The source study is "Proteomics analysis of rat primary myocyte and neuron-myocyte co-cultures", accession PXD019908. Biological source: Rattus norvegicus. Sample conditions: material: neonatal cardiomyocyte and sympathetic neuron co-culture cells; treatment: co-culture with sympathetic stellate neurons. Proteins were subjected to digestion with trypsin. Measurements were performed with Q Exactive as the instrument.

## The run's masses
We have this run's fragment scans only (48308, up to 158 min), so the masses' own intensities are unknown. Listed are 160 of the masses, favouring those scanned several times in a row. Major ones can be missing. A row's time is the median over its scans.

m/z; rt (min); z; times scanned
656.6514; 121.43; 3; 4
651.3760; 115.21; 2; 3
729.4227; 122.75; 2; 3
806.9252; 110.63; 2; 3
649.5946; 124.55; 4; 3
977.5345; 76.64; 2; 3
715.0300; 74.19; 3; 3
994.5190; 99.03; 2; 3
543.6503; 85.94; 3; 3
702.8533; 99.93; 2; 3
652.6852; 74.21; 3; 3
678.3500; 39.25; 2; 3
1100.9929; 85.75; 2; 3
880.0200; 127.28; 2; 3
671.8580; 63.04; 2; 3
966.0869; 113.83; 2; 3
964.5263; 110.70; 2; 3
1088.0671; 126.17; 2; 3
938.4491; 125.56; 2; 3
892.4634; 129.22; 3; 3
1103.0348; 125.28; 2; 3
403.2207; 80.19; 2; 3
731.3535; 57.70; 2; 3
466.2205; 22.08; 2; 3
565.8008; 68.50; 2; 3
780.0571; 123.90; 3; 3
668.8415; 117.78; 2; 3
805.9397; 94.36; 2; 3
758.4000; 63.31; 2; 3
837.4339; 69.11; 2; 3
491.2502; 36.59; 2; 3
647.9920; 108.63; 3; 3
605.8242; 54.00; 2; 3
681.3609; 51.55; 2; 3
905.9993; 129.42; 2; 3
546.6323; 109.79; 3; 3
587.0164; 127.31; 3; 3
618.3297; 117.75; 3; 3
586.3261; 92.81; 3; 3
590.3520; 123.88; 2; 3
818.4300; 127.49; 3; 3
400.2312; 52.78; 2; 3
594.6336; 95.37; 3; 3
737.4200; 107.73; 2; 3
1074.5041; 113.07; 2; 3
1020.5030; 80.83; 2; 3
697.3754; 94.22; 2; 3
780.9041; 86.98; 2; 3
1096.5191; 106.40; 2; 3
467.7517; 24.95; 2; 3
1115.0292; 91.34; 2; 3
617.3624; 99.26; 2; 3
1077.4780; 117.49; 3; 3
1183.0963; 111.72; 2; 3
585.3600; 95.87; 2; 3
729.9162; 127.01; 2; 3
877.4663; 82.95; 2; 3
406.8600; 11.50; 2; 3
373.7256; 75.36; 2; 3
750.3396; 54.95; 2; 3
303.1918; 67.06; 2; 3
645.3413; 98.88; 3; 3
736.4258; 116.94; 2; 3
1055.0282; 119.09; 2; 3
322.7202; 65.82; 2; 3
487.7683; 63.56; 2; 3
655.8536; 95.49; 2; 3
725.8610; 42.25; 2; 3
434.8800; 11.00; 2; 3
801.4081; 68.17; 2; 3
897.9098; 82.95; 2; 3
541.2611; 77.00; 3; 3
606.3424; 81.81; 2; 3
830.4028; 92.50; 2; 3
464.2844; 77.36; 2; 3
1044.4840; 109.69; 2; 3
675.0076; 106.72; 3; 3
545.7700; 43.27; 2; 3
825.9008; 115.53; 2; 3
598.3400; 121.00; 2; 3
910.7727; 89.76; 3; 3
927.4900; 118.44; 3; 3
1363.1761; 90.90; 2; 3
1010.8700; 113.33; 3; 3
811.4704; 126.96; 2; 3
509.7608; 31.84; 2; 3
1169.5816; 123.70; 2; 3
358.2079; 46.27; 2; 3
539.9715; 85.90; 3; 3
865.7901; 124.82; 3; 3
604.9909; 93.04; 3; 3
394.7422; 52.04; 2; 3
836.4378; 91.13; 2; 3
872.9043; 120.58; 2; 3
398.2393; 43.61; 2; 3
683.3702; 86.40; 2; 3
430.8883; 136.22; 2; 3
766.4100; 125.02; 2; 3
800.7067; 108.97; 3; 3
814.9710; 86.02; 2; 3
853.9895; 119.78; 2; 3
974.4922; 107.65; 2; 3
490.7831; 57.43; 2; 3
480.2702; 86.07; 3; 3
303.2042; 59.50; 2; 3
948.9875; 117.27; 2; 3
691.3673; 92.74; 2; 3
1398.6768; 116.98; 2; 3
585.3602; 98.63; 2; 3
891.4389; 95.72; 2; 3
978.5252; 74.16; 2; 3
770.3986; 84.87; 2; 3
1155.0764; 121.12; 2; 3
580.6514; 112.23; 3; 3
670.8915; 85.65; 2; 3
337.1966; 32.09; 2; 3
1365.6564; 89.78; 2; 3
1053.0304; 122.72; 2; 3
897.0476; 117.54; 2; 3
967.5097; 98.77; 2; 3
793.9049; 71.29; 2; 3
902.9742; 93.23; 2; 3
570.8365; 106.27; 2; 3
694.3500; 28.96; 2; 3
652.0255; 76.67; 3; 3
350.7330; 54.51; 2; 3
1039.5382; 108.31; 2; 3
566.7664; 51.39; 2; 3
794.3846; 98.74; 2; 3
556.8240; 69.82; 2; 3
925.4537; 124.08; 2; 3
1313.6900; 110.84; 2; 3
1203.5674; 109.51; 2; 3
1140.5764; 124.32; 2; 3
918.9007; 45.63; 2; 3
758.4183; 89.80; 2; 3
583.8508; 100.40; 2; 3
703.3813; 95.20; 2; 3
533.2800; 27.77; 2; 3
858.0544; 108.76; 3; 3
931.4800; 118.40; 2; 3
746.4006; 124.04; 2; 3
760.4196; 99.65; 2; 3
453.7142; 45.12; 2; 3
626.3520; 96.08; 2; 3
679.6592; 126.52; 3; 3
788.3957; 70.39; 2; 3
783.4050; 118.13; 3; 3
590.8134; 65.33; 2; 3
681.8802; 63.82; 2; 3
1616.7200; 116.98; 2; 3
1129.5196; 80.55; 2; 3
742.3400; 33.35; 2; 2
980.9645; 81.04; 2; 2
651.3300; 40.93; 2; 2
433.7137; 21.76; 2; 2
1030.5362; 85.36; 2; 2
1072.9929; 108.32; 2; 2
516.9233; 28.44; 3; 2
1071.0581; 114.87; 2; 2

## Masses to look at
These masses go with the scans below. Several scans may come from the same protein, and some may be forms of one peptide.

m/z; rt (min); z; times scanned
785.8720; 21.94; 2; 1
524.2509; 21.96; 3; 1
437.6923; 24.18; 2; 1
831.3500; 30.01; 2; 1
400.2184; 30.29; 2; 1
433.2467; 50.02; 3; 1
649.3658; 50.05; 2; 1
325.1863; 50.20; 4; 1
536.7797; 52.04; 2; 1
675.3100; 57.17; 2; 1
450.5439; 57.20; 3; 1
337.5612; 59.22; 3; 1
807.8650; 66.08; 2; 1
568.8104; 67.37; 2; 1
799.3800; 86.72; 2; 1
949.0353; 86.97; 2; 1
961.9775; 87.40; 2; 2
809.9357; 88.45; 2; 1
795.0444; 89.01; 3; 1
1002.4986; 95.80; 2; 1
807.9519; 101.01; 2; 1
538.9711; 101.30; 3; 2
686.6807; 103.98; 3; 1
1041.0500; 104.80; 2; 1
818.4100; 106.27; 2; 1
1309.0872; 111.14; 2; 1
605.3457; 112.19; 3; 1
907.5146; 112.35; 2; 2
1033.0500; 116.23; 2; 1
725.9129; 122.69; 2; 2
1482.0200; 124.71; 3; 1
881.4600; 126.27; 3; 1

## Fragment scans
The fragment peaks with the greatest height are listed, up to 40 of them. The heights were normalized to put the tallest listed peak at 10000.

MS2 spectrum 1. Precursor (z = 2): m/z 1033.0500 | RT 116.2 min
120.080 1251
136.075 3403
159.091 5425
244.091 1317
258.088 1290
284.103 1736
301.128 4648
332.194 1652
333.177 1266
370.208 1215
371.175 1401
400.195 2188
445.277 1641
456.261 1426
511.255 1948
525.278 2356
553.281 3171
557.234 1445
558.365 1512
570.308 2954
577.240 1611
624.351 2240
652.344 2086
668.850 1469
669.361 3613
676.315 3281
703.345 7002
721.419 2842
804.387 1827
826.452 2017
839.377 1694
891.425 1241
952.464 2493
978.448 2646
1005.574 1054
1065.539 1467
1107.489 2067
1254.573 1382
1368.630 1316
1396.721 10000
Putative IDs: {"VGIWNVPYMANVYLIQGK": 0.90}
Peak identities: {"136.075": "Y immonium", "159.091": "W immonium", "301.128": "int(WN)", "332.194": "y3", "445.277": "y4", "456.261": "b4", "553.281": "b5-NH3", "558.365": "y5", "570.308": "b5", "652.344": "b6-NH3", "669.361": "b6", "676.315": "int(PYMANV)", "721.419": "y6", "1005.574": "y9", "1396.721": "y12"}

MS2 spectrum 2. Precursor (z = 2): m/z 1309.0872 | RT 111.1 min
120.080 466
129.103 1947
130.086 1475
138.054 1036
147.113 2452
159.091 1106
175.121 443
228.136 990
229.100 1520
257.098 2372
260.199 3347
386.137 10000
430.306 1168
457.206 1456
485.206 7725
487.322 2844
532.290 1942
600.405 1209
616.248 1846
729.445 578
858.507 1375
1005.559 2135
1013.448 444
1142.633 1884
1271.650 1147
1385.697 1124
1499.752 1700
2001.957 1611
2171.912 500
Putative IDs: {"C(+39.99)IEVMGDGC(+57.02)LNNEHFEELGGILK": 0.75}
Peak identities: {"120.080": "F immonium", "129.103": "y1-H2O", "130.086": "y1-NH3", "147.113": "y1", "228.136": "int(LN)", "229.100": "a2", "257.098": "b2", "260.199": "y2", "386.137": "b3", "430.306": "y4", "485.206": "b4", "487.322": "y5", "600.405": "y6", "616.248": "b5", "729.445": "y7", "858.507": "y8", "1005.559": "y9", "1142.633": "y10", "1271.650": "y11", "1385.697": "y12", "1499.752": "y13", "2001.957": "y18"}

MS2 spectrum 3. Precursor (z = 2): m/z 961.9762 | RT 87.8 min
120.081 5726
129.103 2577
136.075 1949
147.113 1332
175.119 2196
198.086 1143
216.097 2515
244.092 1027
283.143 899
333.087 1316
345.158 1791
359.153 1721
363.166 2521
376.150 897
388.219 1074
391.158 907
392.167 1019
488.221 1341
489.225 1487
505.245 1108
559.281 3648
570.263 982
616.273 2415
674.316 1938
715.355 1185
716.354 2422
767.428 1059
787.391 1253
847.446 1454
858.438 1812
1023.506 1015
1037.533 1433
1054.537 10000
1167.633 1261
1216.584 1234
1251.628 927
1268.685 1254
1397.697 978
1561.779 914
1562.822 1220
Putative IDs: {"NTFYETLPVAIN(+0.98)GNGPSK": 0.98}
Peak identities: {"120.081": "F immonium", "129.103": "y1-H2O", "136.075": "Y immonium", "147.113": "y1", "198.086": "b2-H2O", "216.097": "b2", "345.158": "b3-H2O", "363.166": "b3", "388.219": "y4", "559.281": "y6", "674.316": "y7", "787.391": "y8", "858.438": "y9", "1037.533": "y11-NH3", "1054.537": "y11", "1167.633": "y12", "1268.685": "y13"}

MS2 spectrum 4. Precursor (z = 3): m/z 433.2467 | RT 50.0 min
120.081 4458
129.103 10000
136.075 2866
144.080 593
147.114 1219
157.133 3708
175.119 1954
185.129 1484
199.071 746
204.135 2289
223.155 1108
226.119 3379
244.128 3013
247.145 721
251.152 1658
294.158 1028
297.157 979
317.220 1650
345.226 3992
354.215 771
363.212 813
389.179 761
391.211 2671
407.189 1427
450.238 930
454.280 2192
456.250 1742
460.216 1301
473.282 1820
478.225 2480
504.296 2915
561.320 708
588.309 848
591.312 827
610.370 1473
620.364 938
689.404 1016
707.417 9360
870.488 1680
Putative IDs: {"LADKYPGVHIGK": 0.99}
Peak identities: {"129.103": "y1-H2O", "136.075": "Y immonium", "147.114": "y1", "157.133": "a2", "185.129": "b2", "204.135": "y2", "294.158": "int(GVH)", "317.220": "y3", "354.215": "y7++", "391.211": "int(PGVH)", "454.280": "y4", "504.296": "int(PGVHI)", "561.320": "int(PGVHIG)", "591.312": "b5", "610.370": "y6", "707.417": "y7", "870.488": "y8"}

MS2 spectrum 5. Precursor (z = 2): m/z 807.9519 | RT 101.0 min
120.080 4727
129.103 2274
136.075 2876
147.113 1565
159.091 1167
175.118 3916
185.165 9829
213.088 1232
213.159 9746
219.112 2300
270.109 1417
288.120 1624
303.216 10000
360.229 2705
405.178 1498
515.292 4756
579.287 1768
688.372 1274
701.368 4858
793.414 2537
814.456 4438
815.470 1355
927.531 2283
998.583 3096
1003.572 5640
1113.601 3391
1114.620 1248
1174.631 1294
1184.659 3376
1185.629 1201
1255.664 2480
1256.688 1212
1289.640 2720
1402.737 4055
Putative IDs: {"IVFAADALLWPDKR": 0.99}
Peak identities: {"120.080": "F immonium", "159.091": "W immonium", "175.118": "y1", "185.165": "a2", "213.088": "int(PD)", "213.159": "b2", "219.112": "int(FA)", "303.216": "y2", "360.229": "b3", "405.178": "int(FAAD)", "515.292": "y4", "688.372": "b7", "701.368": "y5", "814.456": "y6", "927.531": "y7", "998.583": "y8", "1113.601": "y9", "1184.659": "y10", "1255.664": "y11", "1402.737": "y12"}

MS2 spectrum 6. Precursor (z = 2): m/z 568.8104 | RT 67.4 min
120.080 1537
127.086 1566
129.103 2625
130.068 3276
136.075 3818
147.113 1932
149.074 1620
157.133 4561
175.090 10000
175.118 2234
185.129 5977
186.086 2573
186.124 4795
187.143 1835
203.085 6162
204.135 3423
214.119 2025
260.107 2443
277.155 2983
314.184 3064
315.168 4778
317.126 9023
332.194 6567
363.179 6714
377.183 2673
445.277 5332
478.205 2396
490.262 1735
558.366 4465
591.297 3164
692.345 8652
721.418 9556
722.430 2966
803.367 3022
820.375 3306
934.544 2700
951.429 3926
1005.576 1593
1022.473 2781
Compared with scan 1, this peptide measures about 928.48 Da lighter. Recurring here: scan 1's y3, y4, y5, y6 and y9.
Putative IDs: {"MANVYLIQGK": 0.99}
Peak identities: {"129.103": "y1-H2O", "136.075": "Y immonium", "147.113": "y1", "175.090": "a2", "186.086": "int(AN)", "186.124": "y2-H2O", "203.085": "b2", "204.135": "y2", "214.119": "int(NV)", "277.155": "int(YL)", "314.184": "y3-H2O", "315.168": "y3-NH3", "317.126": "b3", "332.194": "y3", "377.183": "int(NVY)", "445.277": "y4", "558.366": "y5", "692.345": "b6", "721.418": "y6", "934.544": "y8", "1005.576": "y9"}

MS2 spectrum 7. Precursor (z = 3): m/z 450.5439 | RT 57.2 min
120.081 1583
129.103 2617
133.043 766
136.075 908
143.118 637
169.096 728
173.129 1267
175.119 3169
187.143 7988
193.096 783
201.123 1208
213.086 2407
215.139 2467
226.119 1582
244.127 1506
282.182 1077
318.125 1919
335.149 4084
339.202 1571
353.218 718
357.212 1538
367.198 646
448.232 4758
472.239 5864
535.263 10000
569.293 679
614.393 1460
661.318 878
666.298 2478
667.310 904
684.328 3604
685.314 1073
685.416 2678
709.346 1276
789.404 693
Putative IDs: {"DKLDPDMSLC(+57.02)R": 0.99}
Peak identities: {"133.043": "C(cam) immonium", "173.129": "int(SL-CO)", "175.119": "y1", "201.123": "int(SL)", "213.086": "int(DP)", "226.119": "b2-H2O", "244.127": "b2", "318.125": "y2-NH3", "335.149": "y2", "339.202": "b3-H2O", "357.212": "b3", "448.232": "y3", "472.239": "b4", "535.263": "y4", "569.293": "b5", "666.298": "y5"}

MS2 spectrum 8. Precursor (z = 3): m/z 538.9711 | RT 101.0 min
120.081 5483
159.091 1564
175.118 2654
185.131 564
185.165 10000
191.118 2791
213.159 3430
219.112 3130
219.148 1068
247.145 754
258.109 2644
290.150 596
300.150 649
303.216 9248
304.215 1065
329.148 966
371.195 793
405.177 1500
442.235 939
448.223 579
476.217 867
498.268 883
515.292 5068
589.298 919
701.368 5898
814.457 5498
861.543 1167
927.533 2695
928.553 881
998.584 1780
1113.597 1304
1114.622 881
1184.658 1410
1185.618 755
Same neutral mass as scan 5, in a different charge state and at about the same time. Recurring here: scan 5's y2, y4, y5, y6, y7, y8, y9 and y10.
Putative IDs: {"IVFAADALLWPDKR": 0.99}
Peak identities: {"120.081": "F immonium", "159.091": "W immonium", "175.118": "y1", "185.165": "a2", "191.118": "int(FA-CO)", "213.159": "b2", "219.112": "int(FA)", "219.148": "int(VF-CO)", "247.145": "int(VF)", "258.109": "int(AAD)", "290.150": "int(FAA)", "303.216": "y2", "371.195": "int(ADAL)", "405.177": "int(FAAD)", "498.268": "y4-NH3", "515.292": "y4", "701.368": "y5", "814.457": "y6", "927.533": "y7", "998.584": "y8", "1113.597": "y9", "1184.658": "y10"}

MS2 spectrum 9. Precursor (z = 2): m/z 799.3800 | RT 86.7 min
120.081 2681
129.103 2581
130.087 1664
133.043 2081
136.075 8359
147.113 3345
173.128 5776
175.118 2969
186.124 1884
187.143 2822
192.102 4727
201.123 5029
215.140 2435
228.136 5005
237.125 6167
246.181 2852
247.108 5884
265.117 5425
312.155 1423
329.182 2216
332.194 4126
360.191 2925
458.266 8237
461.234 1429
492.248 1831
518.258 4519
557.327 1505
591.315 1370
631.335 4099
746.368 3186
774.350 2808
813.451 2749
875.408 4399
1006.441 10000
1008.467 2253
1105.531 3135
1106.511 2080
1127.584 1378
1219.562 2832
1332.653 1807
Putative IDs: {"YTLNVMEDLGEGQK via the M+1 peak": 0.99}
Peak identities: {"129.103": "y1-H2O", "130.087": "y1-NH3", "136.075": "Y immonium", "147.113": "y1", "187.143": "int(TL-CO)", "215.140": "int(TL)", "228.136": "int(LN)", "237.125": "a2", "247.108": "b2-H2O", "265.117": "b2", "329.182": "int(TLN)", "332.194": "y3", "360.191": "b3-H2O", "461.234": "y4", "492.248": "b4", "518.258": "y5", "591.315": "b5", "631.335": "y6", "746.368": "y7", "875.408": "y8", "1006.441": "y9", "1105.531": "y10", "1219.562": "y11", "1332.653": "y12"}

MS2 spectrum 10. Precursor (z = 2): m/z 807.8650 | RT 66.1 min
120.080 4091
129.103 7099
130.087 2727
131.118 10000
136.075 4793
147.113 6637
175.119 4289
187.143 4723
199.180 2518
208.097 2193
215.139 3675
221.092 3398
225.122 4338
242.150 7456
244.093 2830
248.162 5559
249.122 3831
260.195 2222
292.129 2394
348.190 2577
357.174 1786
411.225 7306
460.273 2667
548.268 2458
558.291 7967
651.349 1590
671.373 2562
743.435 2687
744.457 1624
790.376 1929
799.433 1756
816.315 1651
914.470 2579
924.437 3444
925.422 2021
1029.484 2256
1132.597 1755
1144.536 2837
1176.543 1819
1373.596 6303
Putative IDs: {"LQDNDDDQLFYTK": 0.99}
Peak identities: {"120.080": "F immonium", "129.103": "y1-H2O", "130.087": "y1-NH3", "136.075": "Y immonium", "147.113": "y1", "225.122": "b2-NH3", "242.150": "b2", "244.093": "int(QD)", "248.162": "y2", "357.174": "b3", "411.225": "y3", "558.291": "y4", "671.373": "y5", "799.433": "y6", "816.315": "b7", "914.470": "y7", "1029.484": "y8", "1144.536": "y9", "1373.596": "y11"}

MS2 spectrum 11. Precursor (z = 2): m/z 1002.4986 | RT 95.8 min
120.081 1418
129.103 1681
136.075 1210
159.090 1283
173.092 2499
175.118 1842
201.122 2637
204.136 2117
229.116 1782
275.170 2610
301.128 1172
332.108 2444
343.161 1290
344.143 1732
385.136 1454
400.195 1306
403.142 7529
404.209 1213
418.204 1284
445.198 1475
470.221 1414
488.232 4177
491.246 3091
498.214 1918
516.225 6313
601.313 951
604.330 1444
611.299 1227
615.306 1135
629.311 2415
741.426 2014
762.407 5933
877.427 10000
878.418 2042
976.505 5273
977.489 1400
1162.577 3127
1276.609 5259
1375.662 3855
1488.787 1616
Putative IDs: {"ATDDIIVNWVN(+0.98)GTLSEAGK": 0.99}
Peak identities: {"129.103": "y1-H2O", "159.090": "W immonium", "173.092": "b2", "201.122": "int(LS)", "204.136": "y2", "229.116": "int(DI)", "275.170": "y3", "301.128": "int(NW)", "332.108": "int(TDD)", "344.143": "int(DDI)", "385.136": "b4-H2O", "400.195": "int(VNW)", "403.142": "b4", "404.209": "y4", "488.232": "a5", "491.246": "y5", "498.214": "b5-H2O", "516.225": "b5", "604.330": "y6", "611.299": "b6-H2O", "629.311": "b6", "762.407": "y8", "877.427": "y9", "976.505": "y10", "1162.577": "y11", "1276.609": "y12", "1375.662": "y13", "1488.787": "y14"}

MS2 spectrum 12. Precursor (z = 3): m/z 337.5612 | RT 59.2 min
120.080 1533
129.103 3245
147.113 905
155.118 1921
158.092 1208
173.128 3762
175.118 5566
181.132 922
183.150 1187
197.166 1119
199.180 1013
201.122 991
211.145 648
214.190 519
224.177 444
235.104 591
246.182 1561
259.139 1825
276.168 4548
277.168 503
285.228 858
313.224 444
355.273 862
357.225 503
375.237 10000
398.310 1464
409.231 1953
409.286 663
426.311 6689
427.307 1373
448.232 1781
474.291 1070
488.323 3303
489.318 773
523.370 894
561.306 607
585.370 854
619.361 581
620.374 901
Putative IDs: {"KIIAPLVTR": 0.99}
Peak identities: {"158.092": "y1-NH3", "175.118": "y1", "183.150": "int(PL-CO)", "211.145": "int(PL)", "214.190": "a2", "224.177": "b2-H2O", "259.139": "y2-NH3", "276.168": "y2", "355.273": "b3", "357.225": "y3-H2O", "375.237": "y3", "409.286": "b4-NH3", "426.311": "b4", "488.323": "y4", "523.370": "b5", "585.370": "y5"}

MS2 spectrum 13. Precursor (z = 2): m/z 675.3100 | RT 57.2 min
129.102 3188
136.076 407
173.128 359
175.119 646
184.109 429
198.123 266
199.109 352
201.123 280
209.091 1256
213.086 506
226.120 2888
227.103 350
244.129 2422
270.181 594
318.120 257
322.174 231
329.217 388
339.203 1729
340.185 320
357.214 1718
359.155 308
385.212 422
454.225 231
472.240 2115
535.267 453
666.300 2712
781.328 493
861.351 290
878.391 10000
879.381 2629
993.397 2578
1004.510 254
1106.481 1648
Same neutral mass as scan 7, at another charge and at about the same time. Recurring here: scan 7's b2, b3, b4, y1, y4 and y5.
Putative IDs: {"DKLDPDMSLC(+57.02)R": 0.99}
Peak identities: {"173.128": "int(SL-CO)", "175.119": "y1", "201.123": "int(SL)", "213.086": "int(DP)", "226.120": "b2-H2O", "227.103": "b2-NH3", "244.129": "b2", "318.120": "y2-NH3", "329.217": "a3", "339.203": "b3-H2O", "340.185": "b3-NH3", "357.214": "b3", "454.225": "b4-H2O", "472.240": "b4", "535.267": "y4", "666.300": "y5", "781.328": "y6", "861.351": "y7-NH3", "878.391": "y7", "993.397": "y8", "1106.481": "y9"}

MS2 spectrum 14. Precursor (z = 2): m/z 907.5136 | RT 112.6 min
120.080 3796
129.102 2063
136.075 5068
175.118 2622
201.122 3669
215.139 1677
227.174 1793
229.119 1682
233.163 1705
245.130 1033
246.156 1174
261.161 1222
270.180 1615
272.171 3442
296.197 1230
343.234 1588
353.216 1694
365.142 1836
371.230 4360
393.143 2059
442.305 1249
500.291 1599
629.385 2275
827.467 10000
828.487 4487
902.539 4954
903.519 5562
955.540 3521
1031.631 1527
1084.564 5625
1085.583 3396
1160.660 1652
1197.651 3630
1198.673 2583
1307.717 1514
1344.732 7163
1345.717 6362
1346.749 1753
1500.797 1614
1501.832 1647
Putative IDs: {"VTLGVFIEQPTPFLPR": 0.99}
Peak identities: {"120.080": "F immonium", "175.118": "y1", "201.122": "b2", "215.139": "int(TL)", "233.163": "int(FI-CO)", "245.130": "int(PF)", "261.161": "int(FI)", "270.180": "int(LGV)", "272.171": "y2", "296.197": "b3-H2O", "343.234": "a4", "353.216": "b4-H2O", "371.230": "b4", "629.385": "y5", "827.467": "y7", "955.540": "y8", "1084.564": "y9", "1197.651": "y10", "1344.732": "y11", "1500.797": "y13"}

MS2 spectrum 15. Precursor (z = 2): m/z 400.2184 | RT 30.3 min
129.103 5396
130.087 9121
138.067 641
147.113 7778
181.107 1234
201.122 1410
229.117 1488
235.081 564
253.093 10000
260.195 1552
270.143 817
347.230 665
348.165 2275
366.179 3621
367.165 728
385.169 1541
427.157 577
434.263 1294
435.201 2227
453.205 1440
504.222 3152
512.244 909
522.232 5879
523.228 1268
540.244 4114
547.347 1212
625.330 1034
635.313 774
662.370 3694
Putative IDs: {"HDISSIK": 0.99}
Peak identities: {"129.103": "y1-H2O", "130.087": "y1-NH3", "147.113": "y1", "201.122": "int(IS)", "229.117": "int(DI)", "235.081": "b2-H2O", "253.093": "b2", "260.195": "y2", "347.230": "y3", "348.165": "b3-H2O", "366.179": "b3", "434.263": "y4", "435.201": "b4-H2O", "453.205": "b4", "522.232": "b5-H2O", "540.244": "b5", "547.347": "y5", "635.313": "b6-H2O", "662.370": "y6"}

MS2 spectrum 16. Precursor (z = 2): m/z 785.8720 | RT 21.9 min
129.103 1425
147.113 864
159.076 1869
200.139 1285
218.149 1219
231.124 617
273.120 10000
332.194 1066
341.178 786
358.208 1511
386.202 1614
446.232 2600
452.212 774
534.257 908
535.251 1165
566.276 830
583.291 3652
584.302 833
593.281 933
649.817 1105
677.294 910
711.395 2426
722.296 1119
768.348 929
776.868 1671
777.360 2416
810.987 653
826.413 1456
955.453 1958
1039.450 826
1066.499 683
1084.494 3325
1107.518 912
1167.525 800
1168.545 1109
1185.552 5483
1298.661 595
Putative IDs: {"TGNLTEEDKHNNAK": 0.99}
Peak identities: {"129.103": "y1-H2O", "147.113": "y1", "159.076": "b2", "200.139": "y2-H2O", "218.149": "y2", "273.120": "b3", "332.194": "y3", "358.208": "a4", "386.202": "b4", "446.232": "y4", "566.276": "y5-NH3", "583.291": "y5", "593.281": "y10++", "649.817": "y11++", "677.294": "b12++", "711.395": "y6", "776.868": "precursor-H2O++", "777.360": "precursor-NH3++", "826.413": "y7", "955.453": "y8", "1066.499": "y9-H2O", "1084.494": "y9", "1107.518": "b10-H2O", "1167.525": "y10-H2O", "1168.545": "y10-NH3", "1185.552": "y10"}

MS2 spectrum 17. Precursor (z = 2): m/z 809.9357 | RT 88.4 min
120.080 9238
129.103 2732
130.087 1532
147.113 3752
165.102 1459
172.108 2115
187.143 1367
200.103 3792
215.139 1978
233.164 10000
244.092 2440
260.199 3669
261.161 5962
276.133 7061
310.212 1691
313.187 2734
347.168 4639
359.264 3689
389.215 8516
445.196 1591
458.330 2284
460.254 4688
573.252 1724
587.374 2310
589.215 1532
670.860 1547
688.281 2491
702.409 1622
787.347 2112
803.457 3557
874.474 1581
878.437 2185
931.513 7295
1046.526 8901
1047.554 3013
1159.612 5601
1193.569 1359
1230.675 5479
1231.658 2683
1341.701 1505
Putative IDs: {"IFQALN(+0.98)GATDEVVLK": 0.99}
Peak identities: {"120.080": "F immonium", "129.103": "y1-H2O", "130.087": "y1-NH3", "147.113": "y1", "172.108": "int(QA-CO)", "200.103": "int(QA)", "233.164": "a2", "244.092": "int(N(+0.98)GA)", "260.199": "y2", "261.161": "b2", "276.133": "int(FQ)", "313.187": "int(QAL)", "347.168": "int(FQA)", "359.264": "y3", "389.215": "b3", "458.330": "y4", "460.254": "b4", "587.374": "y5", "670.860": "y13-H2O++", "702.409": "y6", "803.457": "y7", "874.474": "y8", "931.513": "y9", "1046.526": "y10", "1159.612": "y11", "1230.675": "y12", "1341.701": "y13-NH3"}

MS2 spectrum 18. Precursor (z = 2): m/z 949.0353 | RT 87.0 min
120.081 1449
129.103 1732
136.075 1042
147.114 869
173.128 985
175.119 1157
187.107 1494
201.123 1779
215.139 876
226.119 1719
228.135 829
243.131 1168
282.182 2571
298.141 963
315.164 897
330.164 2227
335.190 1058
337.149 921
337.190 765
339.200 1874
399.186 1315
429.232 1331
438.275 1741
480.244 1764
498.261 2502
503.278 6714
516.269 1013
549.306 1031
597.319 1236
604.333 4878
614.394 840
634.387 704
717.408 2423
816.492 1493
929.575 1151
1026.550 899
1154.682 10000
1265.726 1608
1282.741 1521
Putative IDs: {"VSLESVQPQLVITPASTK": 0.99}
Peak identities: {"129.103": "y1-H2O", "147.114": "y1", "173.128": "int(SL-CO)", "187.107": "b2", "201.123": "int(SL)", "215.139": "int(IT)", "226.119": "int(QP)", "228.135": "int(VQ)", "282.182": "b3-H2O", "335.190": "y3", "429.232": "b4", "438.275": "int(PQLV)", "498.261": "b5-H2O", "503.278": "y5", "516.269": "b5", "597.319": "b6-H2O", "604.333": "y6", "717.408": "y7", "816.492": "y8", "929.575": "y9", "1154.682": "y11", "1265.726": "y12-NH3", "1282.741": "y12"}

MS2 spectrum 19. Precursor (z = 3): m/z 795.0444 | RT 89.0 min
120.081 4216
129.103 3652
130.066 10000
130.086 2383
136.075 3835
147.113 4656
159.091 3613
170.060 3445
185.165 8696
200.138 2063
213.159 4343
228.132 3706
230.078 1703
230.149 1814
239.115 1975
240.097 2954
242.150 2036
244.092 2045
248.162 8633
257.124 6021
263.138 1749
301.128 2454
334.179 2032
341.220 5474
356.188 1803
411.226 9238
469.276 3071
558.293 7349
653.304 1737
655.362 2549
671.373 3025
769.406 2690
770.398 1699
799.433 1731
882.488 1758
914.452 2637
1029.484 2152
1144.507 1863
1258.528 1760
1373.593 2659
Compared with scan 10, the neutral mass is about 768.40 Da heavier. Shared peaks include scan 10's y2, y3, y4, y5, y6, y7, y8 and y11.
Putative IDs: {"LVQQWNLQDNDDDQLFYTK": 0.99}
Peak identities: {"120.081": "F immonium", "129.103": "y1-H2O", "130.086": "y1-NH3", "136.075": "Y immonium", "147.113": "y1", "159.091": "W immonium", "185.165": "a2", "200.138": "int(VQ-CO)", "213.159": "b2", "228.132": "int(VQ)", "230.078": "int(DN)", "230.149": "y2-H2O", "242.150": "int(LQ)", "244.092": "int(QD)", "248.162": "y2", "257.124": "int(QQ)", "301.128": "int(WN)", "341.220": "b3", "411.226": "y3", "469.276": "b4", "558.293": "y4", "655.362": "b5", "671.373": "y5", "769.406": "b6", "799.433": "y6", "882.488": "b7", "914.452": "y7", "1029.484": "y8", "1144.507": "y9", "1373.593": "y11"}

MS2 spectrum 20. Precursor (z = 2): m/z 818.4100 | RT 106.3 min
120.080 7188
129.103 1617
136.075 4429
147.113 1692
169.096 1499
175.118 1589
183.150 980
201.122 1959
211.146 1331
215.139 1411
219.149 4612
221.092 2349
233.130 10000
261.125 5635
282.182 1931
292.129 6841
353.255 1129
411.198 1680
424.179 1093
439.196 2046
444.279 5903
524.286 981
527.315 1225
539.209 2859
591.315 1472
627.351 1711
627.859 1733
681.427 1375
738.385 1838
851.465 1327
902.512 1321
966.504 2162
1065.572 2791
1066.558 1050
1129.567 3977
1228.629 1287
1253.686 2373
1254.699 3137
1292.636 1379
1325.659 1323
Putative IDs: {"FVPYYDLFM(+15.99)PSLK": 0.99}
Peak identities: {"120.080": "F immonium", "129.103": "y1-H2O", "136.075": "Y immonium", "147.113": "y1", "219.149": "a2", "444.279": "y4", "591.315": "y5", "738.385": "y6", "851.465": "y7", "966.504": "y8", "1129.567": "y9", "1228.629": "y10-CH4SO", "1292.636": "y10"}

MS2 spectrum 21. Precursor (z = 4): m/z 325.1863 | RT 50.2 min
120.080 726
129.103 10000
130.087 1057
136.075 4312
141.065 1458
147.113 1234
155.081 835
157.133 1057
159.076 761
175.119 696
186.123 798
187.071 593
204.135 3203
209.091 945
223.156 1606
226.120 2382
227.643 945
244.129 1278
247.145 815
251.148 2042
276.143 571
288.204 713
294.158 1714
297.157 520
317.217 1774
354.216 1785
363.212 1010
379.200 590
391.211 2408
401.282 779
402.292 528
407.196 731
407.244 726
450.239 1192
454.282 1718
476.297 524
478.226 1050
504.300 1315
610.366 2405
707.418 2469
The same neutral mass as scan 4, at another charge and at about the same time. Shared peaks include that scan's y1, y2, y3, y4, y6, y7 and y7++.
Putative IDs: {"LADKYPGVHIGK": 0.99}
Peak identities: {"129.103": "y1-H2O", "130.087": "y1-NH3", "136.075": "Y immonium", "147.113": "y1", "157.133": "a2", "186.123": "y2-H2O", "204.135": "y2", "227.643": "y4++", "294.158": "int(GVH)", "317.217": "y3", "354.216": "y7++", "391.211": "int(PGVH)", "407.196": "int(DKY)", "407.244": "int(GVHI)", "454.282": "y4", "610.366": "y6", "707.418": "y7"}

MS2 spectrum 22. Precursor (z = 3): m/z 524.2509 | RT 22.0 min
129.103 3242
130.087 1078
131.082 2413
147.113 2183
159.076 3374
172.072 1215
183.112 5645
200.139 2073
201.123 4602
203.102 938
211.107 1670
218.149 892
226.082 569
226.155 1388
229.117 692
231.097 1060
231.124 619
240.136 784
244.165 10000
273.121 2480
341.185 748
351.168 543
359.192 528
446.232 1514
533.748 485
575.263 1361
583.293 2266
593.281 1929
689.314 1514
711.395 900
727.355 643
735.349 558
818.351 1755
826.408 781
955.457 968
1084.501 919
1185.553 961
Same neutral mass as scan 16, at another charge and at about the same time. The peaks in common include scan 16's y4, y5, y6, y7, y8, y9, y10 and y10++.
Putative IDs: {"TGNLTEEDKHNNAK": 0.99}
Peak identities: {"129.103": "y1-H2O", "130.087": "y1-NH3", "131.082": "a2", "147.113": "y1", "159.076": "b2", "172.072": "int(GN)", "200.139": "y2-H2O", "201.123": "y2-NH3", "203.102": "int(TE-CO)", "218.149": "y2", "231.097": "int(TE)", "273.121": "b3", "446.232": "y4", "533.748": "y9-H2O++", "583.293": "y5", "593.281": "y10++", "711.395": "y6", "735.349": "y13++", "826.408": "y7", "955.457": "y8", "1084.501": "y9", "1185.553": "y10"}

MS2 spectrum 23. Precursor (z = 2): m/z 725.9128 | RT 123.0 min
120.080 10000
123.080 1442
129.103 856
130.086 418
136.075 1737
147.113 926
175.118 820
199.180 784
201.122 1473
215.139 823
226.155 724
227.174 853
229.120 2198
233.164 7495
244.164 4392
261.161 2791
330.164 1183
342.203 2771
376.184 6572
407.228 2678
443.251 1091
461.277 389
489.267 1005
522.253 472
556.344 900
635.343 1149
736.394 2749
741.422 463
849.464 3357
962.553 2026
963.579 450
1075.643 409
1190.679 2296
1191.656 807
Putative IDs: {"FLDLLLTLDYPK": 0.99}
Peak identities: {"120.080": "F immonium", "129.103": "y1-H2O", "130.086": "y1-NH3", "136.075": "Y immonium", "147.113": "y1", "199.180": "int(LL-CO)", "215.139": "int(LT)", "226.155": "y2-H2O", "227.174": "int(LL)", "233.164": "a2", "244.164": "y2", "261.161": "b2", "330.164": "int(TLD)", "342.203": "int(LDL)", "376.184": "b3", "407.228": "y3", "443.251": "int(LTLD)", "461.277": "a4", "489.267": "b4", "522.253": "y4", "635.343": "y5", "736.394": "y6", "849.464": "y7", "962.553": "y8", "1075.643": "y9", "1190.679": "y10"}

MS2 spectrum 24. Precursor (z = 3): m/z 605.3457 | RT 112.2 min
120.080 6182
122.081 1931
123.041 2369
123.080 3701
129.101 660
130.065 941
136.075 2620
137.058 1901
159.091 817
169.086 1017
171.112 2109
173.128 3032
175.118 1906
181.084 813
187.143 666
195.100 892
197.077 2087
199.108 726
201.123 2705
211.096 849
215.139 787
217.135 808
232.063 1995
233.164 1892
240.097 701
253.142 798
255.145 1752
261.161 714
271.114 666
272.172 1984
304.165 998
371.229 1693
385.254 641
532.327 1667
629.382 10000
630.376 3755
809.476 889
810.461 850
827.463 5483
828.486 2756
Same neutral mass as scan 14, in a different charge state and at about the same time. Shared peaks include that scan's b2, b4, y1, y2, y5 and y7.
Putative IDs: {"VTLGVFIEQPTPFLPR": 0.99}
Peak identities: {"120.080": "F immonium", "171.112": "int(LG)", "173.128": "a2", "175.118": "y1", "187.143": "int(TL-CO)", "199.108": "int(PT)", "201.123": "b2", "215.139": "int(TL)", "233.164": "int(FI-CO)", "255.145": "y2-NH3", "261.161": "int(FI)", "272.172": "y2", "304.165": "int(GVF)", "371.229": "b4", "385.254": "y3", "532.327": "y4", "629.382": "y5", "809.476": "y7-H2O", "810.461": "y7-NH3", "827.463": "y7"}

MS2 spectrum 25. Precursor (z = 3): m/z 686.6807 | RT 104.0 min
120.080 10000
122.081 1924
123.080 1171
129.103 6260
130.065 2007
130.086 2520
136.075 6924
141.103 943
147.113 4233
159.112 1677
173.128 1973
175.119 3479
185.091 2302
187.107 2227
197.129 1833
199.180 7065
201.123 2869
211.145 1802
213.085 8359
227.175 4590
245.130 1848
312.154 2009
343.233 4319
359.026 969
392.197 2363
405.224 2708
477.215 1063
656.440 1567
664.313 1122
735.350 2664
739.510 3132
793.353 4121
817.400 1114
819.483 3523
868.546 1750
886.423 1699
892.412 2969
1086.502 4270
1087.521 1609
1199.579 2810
Putative IDs: {"IPDVSSFLLGHVEGSDMVR": 0.99}
Peak identities: {"120.080": "F immonium", "175.119": "y1", "211.145": "b2", "312.154": "int(PDV)", "405.224": "y3", "664.313": "y6", "793.353": "y7", "817.400": "y15++", "892.412": "y8", "1086.502": "y10", "1199.579": "y11"}

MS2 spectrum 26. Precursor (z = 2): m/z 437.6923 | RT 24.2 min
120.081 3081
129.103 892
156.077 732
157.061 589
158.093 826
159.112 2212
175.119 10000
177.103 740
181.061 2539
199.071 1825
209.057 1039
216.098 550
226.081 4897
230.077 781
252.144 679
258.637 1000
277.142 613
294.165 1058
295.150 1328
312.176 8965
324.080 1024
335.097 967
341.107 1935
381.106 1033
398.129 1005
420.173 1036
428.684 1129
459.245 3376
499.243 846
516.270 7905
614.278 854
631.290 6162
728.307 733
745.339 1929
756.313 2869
Putative IDs: {"ENDGFHR": 0.99}
Peak identities: {"120.081": "F immonium", "158.093": "y1-NH3", "175.119": "y1", "216.098": "a2", "226.081": "b2-H2O", "230.077": "int(ND)", "258.637": "y4++", "294.165": "y2-H2O", "295.150": "y2-NH3", "312.176": "y2", "341.107": "b3-H2O", "398.129": "b4-H2O", "428.684": "precursor-H2O++", "459.245": "y3", "499.243": "y4-NH3", "516.270": "y4", "614.278": "y5-NH3", "631.290": "y5", "728.307": "y6-NH3", "745.339": "y6"}

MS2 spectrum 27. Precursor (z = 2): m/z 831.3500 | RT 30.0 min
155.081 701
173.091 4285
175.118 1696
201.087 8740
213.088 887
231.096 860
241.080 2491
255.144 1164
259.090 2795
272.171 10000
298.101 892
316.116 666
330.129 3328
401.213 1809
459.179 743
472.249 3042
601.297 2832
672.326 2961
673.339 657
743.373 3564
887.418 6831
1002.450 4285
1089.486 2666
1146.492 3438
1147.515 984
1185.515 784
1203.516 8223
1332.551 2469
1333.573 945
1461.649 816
Putative IDs: {"AEEEGGSDGSAAEAEPR": 0.99}
Peak identities: {"173.091": "a2", "175.118": "y1", "201.087": "b2", "231.096": "int(EE-CO)", "241.080": "int(EE-H2O)", "255.144": "y2-NH3", "259.090": "int(EE)", "272.171": "y2", "330.129": "b3", "401.213": "y3", "459.179": "b4", "472.249": "y4", "601.297": "y5", "672.326": "y6", "743.373": "y7", "887.418": "y9", "1002.450": "y10", "1089.486": "y11", "1146.492": "y12", "1185.515": "y13-H2O", "1203.516": "y13", "1332.551": "y14"}

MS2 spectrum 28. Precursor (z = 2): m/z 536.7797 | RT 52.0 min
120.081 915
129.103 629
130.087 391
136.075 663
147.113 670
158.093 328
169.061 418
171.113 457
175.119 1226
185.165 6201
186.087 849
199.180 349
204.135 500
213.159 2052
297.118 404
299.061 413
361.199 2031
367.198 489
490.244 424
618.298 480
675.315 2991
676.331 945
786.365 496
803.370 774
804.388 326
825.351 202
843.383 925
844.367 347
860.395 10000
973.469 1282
Putative IDs: {"VLGQGQEWR": 0.99}
Peak identities: {"158.093": "y1-NH3", "171.113": "int(LG)", "175.119": "y1", "185.165": "a2", "186.087": "int(GQ)", "213.159": "b2", "361.199": "y2", "490.244": "y3", "618.298": "y4", "675.315": "y5", "786.365": "y6-NH3", "803.370": "y6", "843.383": "y7-NH3", "860.395": "y7", "973.469": "y8"}

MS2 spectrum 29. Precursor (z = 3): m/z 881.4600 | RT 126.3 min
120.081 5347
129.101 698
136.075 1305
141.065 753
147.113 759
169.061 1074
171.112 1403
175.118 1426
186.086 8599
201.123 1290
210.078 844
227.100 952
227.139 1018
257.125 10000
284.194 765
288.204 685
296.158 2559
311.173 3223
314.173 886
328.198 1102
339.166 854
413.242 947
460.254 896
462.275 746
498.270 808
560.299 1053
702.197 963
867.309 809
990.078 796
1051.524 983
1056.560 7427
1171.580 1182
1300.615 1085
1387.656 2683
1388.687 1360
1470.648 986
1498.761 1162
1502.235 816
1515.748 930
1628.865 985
Putative IDs: {"ANAVFDILAVLQSEDPEEIKEGVR": 0.90}
Peak identities: {"120.081": "F immonium", "169.061": "b2-NH3", "171.112": "int(AV)", "175.118": "y1", "186.086": "b2", "227.100": "int(PE)", "257.125": "b3", "284.194": "int(LAV)", "339.166": "b4-NH3", "460.254": "y4", "1056.560": "y9", "1171.580": "y10", "1300.615": "y11", "1387.656": "y12", "1515.748": "y13"}

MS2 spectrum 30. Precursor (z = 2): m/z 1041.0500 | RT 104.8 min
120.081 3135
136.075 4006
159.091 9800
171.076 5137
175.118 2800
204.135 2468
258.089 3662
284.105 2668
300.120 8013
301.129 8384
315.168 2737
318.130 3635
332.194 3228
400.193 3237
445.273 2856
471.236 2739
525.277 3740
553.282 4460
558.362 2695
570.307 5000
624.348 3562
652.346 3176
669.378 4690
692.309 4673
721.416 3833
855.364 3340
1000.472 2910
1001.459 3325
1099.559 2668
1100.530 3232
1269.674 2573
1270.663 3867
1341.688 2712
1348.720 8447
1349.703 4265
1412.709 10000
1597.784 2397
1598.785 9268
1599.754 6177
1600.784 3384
Against scan 1, this peptide measures about 16.00 Da heavier. The peaks in common include scan 1's b5, y3, y4, y5 and y6. Shifted by that mass: scan 1's y12 to 1412.709.
Putative IDs: {"VGIWNVPYM(+15.99)ANVYLIQGK": 0.90}
Peak identities: {"136.075": "Y immonium", "159.091": "W immonium", "204.135": "y2", "315.168": "y3-NH3", "332.194": "y3", "445.273": "y4", "471.236": "int(GIWN)", "553.282": "b5-NH3", "558.362": "y5", "570.307": "b5", "652.346": "b6-NH3", "669.378": "b6", "692.309": "int(PYM(+15.99)ANV)", "721.416": "y6", "1348.720": "y12-CH4SO", "1412.709": "y12"}

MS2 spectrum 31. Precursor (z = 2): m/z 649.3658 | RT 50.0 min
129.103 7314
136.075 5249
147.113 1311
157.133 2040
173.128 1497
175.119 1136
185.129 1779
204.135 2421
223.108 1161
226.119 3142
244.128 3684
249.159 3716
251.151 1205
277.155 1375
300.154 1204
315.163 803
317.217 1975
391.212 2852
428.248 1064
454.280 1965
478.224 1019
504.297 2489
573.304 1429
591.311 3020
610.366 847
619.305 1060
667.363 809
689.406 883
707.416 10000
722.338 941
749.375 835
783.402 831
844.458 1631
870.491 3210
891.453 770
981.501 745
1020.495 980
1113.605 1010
Same neutral mass as scan 21, in a different charge state and at about the same time. Recurring here: that scan's y1, y2, y3, y4, y6 and y7.
Putative IDs: {"LADKYPGVHIGK": 0.99}
Peak identities: {"129.103": "y1-H2O", "136.075": "Y immonium", "147.113": "y1", "157.133": "a2", "185.129": "b2", "204.135": "y2", "244.128": "int(DK)", "251.151": "int(HI)", "300.154": "b3", "315.163": "int(ADK)", "317.217": "y3", "391.212": "int(PGVH)", "428.248": "b4", "454.280": "y4", "573.304": "b5-H2O", "591.311": "b5", "610.366": "y6", "707.416": "y7", "844.458": "b8", "870.491": "y8", "981.501": "b9", "1113.605": "y10"}

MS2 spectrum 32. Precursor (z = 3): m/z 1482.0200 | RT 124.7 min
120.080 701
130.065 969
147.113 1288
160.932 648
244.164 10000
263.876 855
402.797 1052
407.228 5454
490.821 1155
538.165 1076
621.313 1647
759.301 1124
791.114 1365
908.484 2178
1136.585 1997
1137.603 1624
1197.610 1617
Putative IDs: {"ILLNYFGNYVPNSWTQEN(+0.98)GC(+57.02)ALC(+57.02)DFDTIDLSTVDVYPK via the M+1 peak": 0.40, "ILLNYFGNYVPNSWTQENGC(+57.02)ALC(+57.02)DFDTIDLSTVDVYPK via the M+2 peak": 0.05, "ILLNYFGNYVPN(+0.98)SWTQENGC(+57.02)ALC(+57.02)DFDTIDLSTVDVYPK via the M+1 peak": 0.05}
The extra dalton could be deamidation or an isotope peak.
Peak identities (top candidate): {"120.080": "F immonium", "147.113": "y1", "244.164": "y2", "407.228": "y3", "621.313": "y5", "908.484": "y8", "1136.585": "y10", "1197.610": "b10"}

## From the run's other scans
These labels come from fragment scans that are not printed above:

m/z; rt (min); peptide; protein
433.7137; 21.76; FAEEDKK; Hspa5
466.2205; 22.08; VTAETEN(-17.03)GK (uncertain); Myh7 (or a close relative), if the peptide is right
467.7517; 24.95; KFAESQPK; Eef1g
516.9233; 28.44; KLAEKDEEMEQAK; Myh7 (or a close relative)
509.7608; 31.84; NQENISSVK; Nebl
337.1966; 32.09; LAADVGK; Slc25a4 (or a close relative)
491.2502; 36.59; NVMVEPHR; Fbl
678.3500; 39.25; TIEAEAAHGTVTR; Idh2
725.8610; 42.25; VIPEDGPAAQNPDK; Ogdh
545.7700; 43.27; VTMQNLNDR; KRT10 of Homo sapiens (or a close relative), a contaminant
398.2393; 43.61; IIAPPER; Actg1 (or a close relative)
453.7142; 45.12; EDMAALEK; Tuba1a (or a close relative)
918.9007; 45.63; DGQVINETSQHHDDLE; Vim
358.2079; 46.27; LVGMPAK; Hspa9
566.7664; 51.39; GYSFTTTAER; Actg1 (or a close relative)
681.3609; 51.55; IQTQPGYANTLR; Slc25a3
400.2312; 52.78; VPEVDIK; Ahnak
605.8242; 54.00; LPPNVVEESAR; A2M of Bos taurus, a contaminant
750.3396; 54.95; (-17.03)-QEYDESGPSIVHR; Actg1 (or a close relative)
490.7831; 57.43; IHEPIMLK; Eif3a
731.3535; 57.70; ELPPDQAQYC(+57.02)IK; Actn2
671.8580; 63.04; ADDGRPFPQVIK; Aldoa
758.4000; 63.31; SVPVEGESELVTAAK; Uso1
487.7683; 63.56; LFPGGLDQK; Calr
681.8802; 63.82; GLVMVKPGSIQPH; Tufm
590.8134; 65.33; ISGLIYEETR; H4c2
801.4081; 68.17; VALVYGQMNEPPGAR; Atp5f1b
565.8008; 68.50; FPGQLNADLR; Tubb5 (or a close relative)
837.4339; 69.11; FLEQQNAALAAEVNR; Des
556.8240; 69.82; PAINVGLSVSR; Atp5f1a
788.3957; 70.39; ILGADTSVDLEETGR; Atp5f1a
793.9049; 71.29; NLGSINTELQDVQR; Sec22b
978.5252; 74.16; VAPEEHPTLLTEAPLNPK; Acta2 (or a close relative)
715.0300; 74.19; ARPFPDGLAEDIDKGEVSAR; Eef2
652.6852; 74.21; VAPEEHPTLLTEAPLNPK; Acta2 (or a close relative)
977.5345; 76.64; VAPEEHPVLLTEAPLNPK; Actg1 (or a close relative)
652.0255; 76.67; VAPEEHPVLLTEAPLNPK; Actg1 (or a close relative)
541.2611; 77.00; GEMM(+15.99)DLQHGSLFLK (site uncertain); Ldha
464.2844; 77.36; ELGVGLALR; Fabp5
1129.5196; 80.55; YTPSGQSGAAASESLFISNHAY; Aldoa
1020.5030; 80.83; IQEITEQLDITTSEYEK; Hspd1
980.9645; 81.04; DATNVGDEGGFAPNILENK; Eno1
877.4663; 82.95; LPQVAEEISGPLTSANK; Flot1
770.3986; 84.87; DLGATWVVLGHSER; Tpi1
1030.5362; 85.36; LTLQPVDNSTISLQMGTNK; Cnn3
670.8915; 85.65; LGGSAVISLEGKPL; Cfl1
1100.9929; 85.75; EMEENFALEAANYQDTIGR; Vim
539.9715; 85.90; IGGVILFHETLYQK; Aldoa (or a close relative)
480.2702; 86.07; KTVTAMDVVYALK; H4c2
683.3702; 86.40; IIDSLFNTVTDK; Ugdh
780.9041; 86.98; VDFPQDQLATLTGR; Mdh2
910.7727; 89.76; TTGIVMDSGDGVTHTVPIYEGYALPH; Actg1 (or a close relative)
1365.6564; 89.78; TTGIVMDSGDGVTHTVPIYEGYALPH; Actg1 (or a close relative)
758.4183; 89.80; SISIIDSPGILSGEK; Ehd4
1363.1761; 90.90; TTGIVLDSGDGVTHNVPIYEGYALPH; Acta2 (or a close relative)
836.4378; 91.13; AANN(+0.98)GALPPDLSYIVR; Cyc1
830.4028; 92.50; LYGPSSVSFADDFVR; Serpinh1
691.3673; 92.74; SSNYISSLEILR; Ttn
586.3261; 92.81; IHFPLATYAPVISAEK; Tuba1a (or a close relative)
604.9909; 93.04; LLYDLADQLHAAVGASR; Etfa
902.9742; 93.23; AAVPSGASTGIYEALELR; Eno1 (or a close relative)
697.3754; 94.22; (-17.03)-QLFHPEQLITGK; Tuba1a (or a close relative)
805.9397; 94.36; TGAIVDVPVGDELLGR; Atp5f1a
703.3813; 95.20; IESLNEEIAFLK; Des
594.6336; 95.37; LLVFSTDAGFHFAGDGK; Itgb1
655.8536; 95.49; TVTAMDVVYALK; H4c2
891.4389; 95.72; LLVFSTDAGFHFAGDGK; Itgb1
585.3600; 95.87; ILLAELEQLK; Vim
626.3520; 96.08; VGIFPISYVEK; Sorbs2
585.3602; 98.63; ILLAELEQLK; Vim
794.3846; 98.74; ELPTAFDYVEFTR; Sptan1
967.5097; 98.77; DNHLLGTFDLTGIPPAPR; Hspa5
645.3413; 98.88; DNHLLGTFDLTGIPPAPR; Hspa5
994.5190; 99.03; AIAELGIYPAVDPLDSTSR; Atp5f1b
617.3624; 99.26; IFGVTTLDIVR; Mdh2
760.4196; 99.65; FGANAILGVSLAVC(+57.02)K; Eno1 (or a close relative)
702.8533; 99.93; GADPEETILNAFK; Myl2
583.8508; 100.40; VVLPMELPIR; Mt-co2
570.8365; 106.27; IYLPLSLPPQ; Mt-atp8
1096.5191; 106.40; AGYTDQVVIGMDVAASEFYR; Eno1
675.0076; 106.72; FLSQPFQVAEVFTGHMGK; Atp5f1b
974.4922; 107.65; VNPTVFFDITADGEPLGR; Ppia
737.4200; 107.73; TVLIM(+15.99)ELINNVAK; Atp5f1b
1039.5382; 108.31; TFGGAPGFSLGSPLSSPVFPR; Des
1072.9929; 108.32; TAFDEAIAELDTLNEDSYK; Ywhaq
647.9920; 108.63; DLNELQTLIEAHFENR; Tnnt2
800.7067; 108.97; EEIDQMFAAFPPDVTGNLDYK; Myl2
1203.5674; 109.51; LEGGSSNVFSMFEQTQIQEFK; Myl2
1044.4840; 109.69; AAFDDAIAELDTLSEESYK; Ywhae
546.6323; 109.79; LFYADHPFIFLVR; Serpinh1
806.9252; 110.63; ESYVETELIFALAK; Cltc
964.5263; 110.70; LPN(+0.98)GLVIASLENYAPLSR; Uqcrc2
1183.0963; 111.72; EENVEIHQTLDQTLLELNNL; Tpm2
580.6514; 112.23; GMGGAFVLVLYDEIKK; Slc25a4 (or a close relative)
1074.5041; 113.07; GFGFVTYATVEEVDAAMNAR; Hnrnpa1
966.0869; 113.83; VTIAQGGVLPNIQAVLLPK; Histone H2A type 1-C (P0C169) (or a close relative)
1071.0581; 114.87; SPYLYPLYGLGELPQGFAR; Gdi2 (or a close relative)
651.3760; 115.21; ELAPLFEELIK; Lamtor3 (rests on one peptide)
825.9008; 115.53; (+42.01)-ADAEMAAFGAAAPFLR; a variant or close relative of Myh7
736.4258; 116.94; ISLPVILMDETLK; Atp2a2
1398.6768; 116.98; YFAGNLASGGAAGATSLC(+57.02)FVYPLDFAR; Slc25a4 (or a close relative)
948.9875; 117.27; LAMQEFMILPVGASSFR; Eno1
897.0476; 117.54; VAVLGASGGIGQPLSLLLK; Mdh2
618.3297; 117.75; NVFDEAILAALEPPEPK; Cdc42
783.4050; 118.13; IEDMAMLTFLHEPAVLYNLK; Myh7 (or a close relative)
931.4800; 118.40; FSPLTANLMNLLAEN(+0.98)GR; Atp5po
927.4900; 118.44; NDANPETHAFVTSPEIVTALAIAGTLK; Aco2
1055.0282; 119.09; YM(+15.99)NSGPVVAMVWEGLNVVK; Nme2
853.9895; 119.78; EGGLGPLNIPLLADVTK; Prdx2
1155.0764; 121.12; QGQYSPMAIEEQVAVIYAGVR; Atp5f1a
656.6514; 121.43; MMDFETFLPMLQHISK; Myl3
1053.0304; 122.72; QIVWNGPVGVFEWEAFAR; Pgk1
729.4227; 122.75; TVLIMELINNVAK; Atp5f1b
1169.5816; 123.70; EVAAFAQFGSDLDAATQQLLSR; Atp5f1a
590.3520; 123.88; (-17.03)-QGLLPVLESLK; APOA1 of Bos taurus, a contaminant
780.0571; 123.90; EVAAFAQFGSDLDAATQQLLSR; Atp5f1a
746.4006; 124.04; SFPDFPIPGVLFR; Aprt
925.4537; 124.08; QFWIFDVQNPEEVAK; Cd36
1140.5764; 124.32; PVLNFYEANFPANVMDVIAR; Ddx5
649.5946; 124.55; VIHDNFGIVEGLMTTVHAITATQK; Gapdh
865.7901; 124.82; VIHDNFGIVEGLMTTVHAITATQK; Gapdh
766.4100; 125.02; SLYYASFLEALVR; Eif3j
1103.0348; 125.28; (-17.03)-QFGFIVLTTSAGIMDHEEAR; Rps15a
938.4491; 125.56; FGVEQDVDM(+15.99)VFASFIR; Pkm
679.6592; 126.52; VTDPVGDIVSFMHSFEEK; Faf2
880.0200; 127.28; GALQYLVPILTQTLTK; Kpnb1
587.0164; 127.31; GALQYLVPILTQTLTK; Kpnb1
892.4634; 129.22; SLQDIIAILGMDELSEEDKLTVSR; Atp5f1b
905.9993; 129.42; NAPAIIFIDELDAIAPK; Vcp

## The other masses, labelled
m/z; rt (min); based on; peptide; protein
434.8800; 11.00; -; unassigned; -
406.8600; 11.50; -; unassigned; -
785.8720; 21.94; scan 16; TGNLTEEDKHNNAK; Pls3
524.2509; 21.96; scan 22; TGNLTEEDKHNNAK; Pls3
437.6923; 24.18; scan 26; ENDGFHR; Plod2
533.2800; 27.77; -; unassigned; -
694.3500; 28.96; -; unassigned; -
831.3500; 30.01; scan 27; AEEEGGSDGSAAEAEPR; Eif3b
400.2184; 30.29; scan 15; HDISSIK; Plod2
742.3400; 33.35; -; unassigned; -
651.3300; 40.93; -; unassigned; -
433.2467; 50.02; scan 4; LADKYPGVHIGK; Plod2
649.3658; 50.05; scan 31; LADKYPGVHIGK; Plod2
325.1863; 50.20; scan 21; LADKYPGVHIGK; Plod2
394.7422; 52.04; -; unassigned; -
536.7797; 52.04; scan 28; VLGQGQEWR; Plod2
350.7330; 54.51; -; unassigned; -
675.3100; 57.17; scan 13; DKLDPDMSLC(+57.02)R; Plod2
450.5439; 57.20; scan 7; DKLDPDMSLC(+57.02)R; Plod2
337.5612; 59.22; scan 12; KIIAPLVTR; Plod2
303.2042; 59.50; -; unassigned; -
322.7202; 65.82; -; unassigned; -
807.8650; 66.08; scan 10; LQDNDDDQLFYTK; Plod2
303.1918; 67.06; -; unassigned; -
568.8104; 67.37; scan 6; MANVYLIQGK; Plod2
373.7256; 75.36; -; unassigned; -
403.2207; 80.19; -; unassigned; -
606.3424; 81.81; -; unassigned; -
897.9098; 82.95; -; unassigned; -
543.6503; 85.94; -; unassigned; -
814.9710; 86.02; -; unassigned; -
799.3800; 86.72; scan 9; YTLNVMEDLGEGQK via the M+1 peak; Pls3
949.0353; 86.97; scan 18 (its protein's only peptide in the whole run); VSLESVQPQLVITPASTK; Mki67 (rests on one peptide)
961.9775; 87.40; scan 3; NTFYETLPVAIN(+0.98)GNGPSK; Plod2
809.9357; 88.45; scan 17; IFQALN(+0.98)GATDEVVLK; Plod2
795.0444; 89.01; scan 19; LVQQWNLQDNDDDQLFYTK; Plod2
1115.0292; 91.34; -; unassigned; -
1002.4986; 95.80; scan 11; ATDDIIVNWVN(+0.98)GTLSEAGK; Pls3
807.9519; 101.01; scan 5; IVFAADALLWPDKR; Plod2
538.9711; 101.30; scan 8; IVFAADALLWPDKR; Plod2
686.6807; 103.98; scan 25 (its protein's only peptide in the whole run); IPDVSSFLLGHVEGSDMVR; Pomk (rests on one peptide)
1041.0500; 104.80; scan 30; VGIWNVPYM(+15.99)ANVYLIQGK; Plod2
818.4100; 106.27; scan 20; FVPYYDLFM(+15.99)PSLK; Ipo5
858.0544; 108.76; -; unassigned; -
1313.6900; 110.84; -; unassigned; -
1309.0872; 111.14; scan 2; C(+39.99)IEVMGDGC(+57.02)LNNEHFEELGGILK (uncertain); Ipo5, if the peptide is right
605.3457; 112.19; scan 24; VTLGVFIEQPTPFLPR; a variant or close relative of Plod2
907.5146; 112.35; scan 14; VTLGVFIEQPTPFLPR; a variant or close relative of Plod2
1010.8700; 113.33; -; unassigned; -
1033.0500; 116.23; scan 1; VGIWNVPYMANVYLIQGK; Plod2
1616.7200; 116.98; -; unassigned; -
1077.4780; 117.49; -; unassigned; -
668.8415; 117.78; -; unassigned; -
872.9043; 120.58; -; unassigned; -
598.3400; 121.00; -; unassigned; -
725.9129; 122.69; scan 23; FLDLLLTLDYPK; Plod2
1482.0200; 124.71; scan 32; ILLNYFGNYVPNSWTQEN(+0.98)GC(+57.02)ALC(+57.02)DFDTIDLSTVDVYPK via the M+1 peak (only a guess); a variant or close relative of Plod2, if the peptide is right
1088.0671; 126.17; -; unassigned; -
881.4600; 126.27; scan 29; ANAVFDILAVLQSEDPEEIKEGVR; Noc4l
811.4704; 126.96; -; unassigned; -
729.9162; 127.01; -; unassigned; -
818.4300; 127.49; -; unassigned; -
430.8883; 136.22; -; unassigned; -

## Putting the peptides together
- Scans 1, 3, 4, 5, 6, 7, 8, 10, 12, 13, 14, 15, 17, 19, 21, 23, 24, 26, 28, 30 and 31: 15 peptides of Procollagen-lysine,2-oxoglutarate 5-dioxygenase 2 (Plod2, Q811A3) or of its close relatives. Scan 32 may belong here too.
- Scans 9, 11, 16 and 22: 3 peptides of Plastin-3 (Pls3, Q63598). These scans cover residues 505-537 and 574-587 of its 630 residues.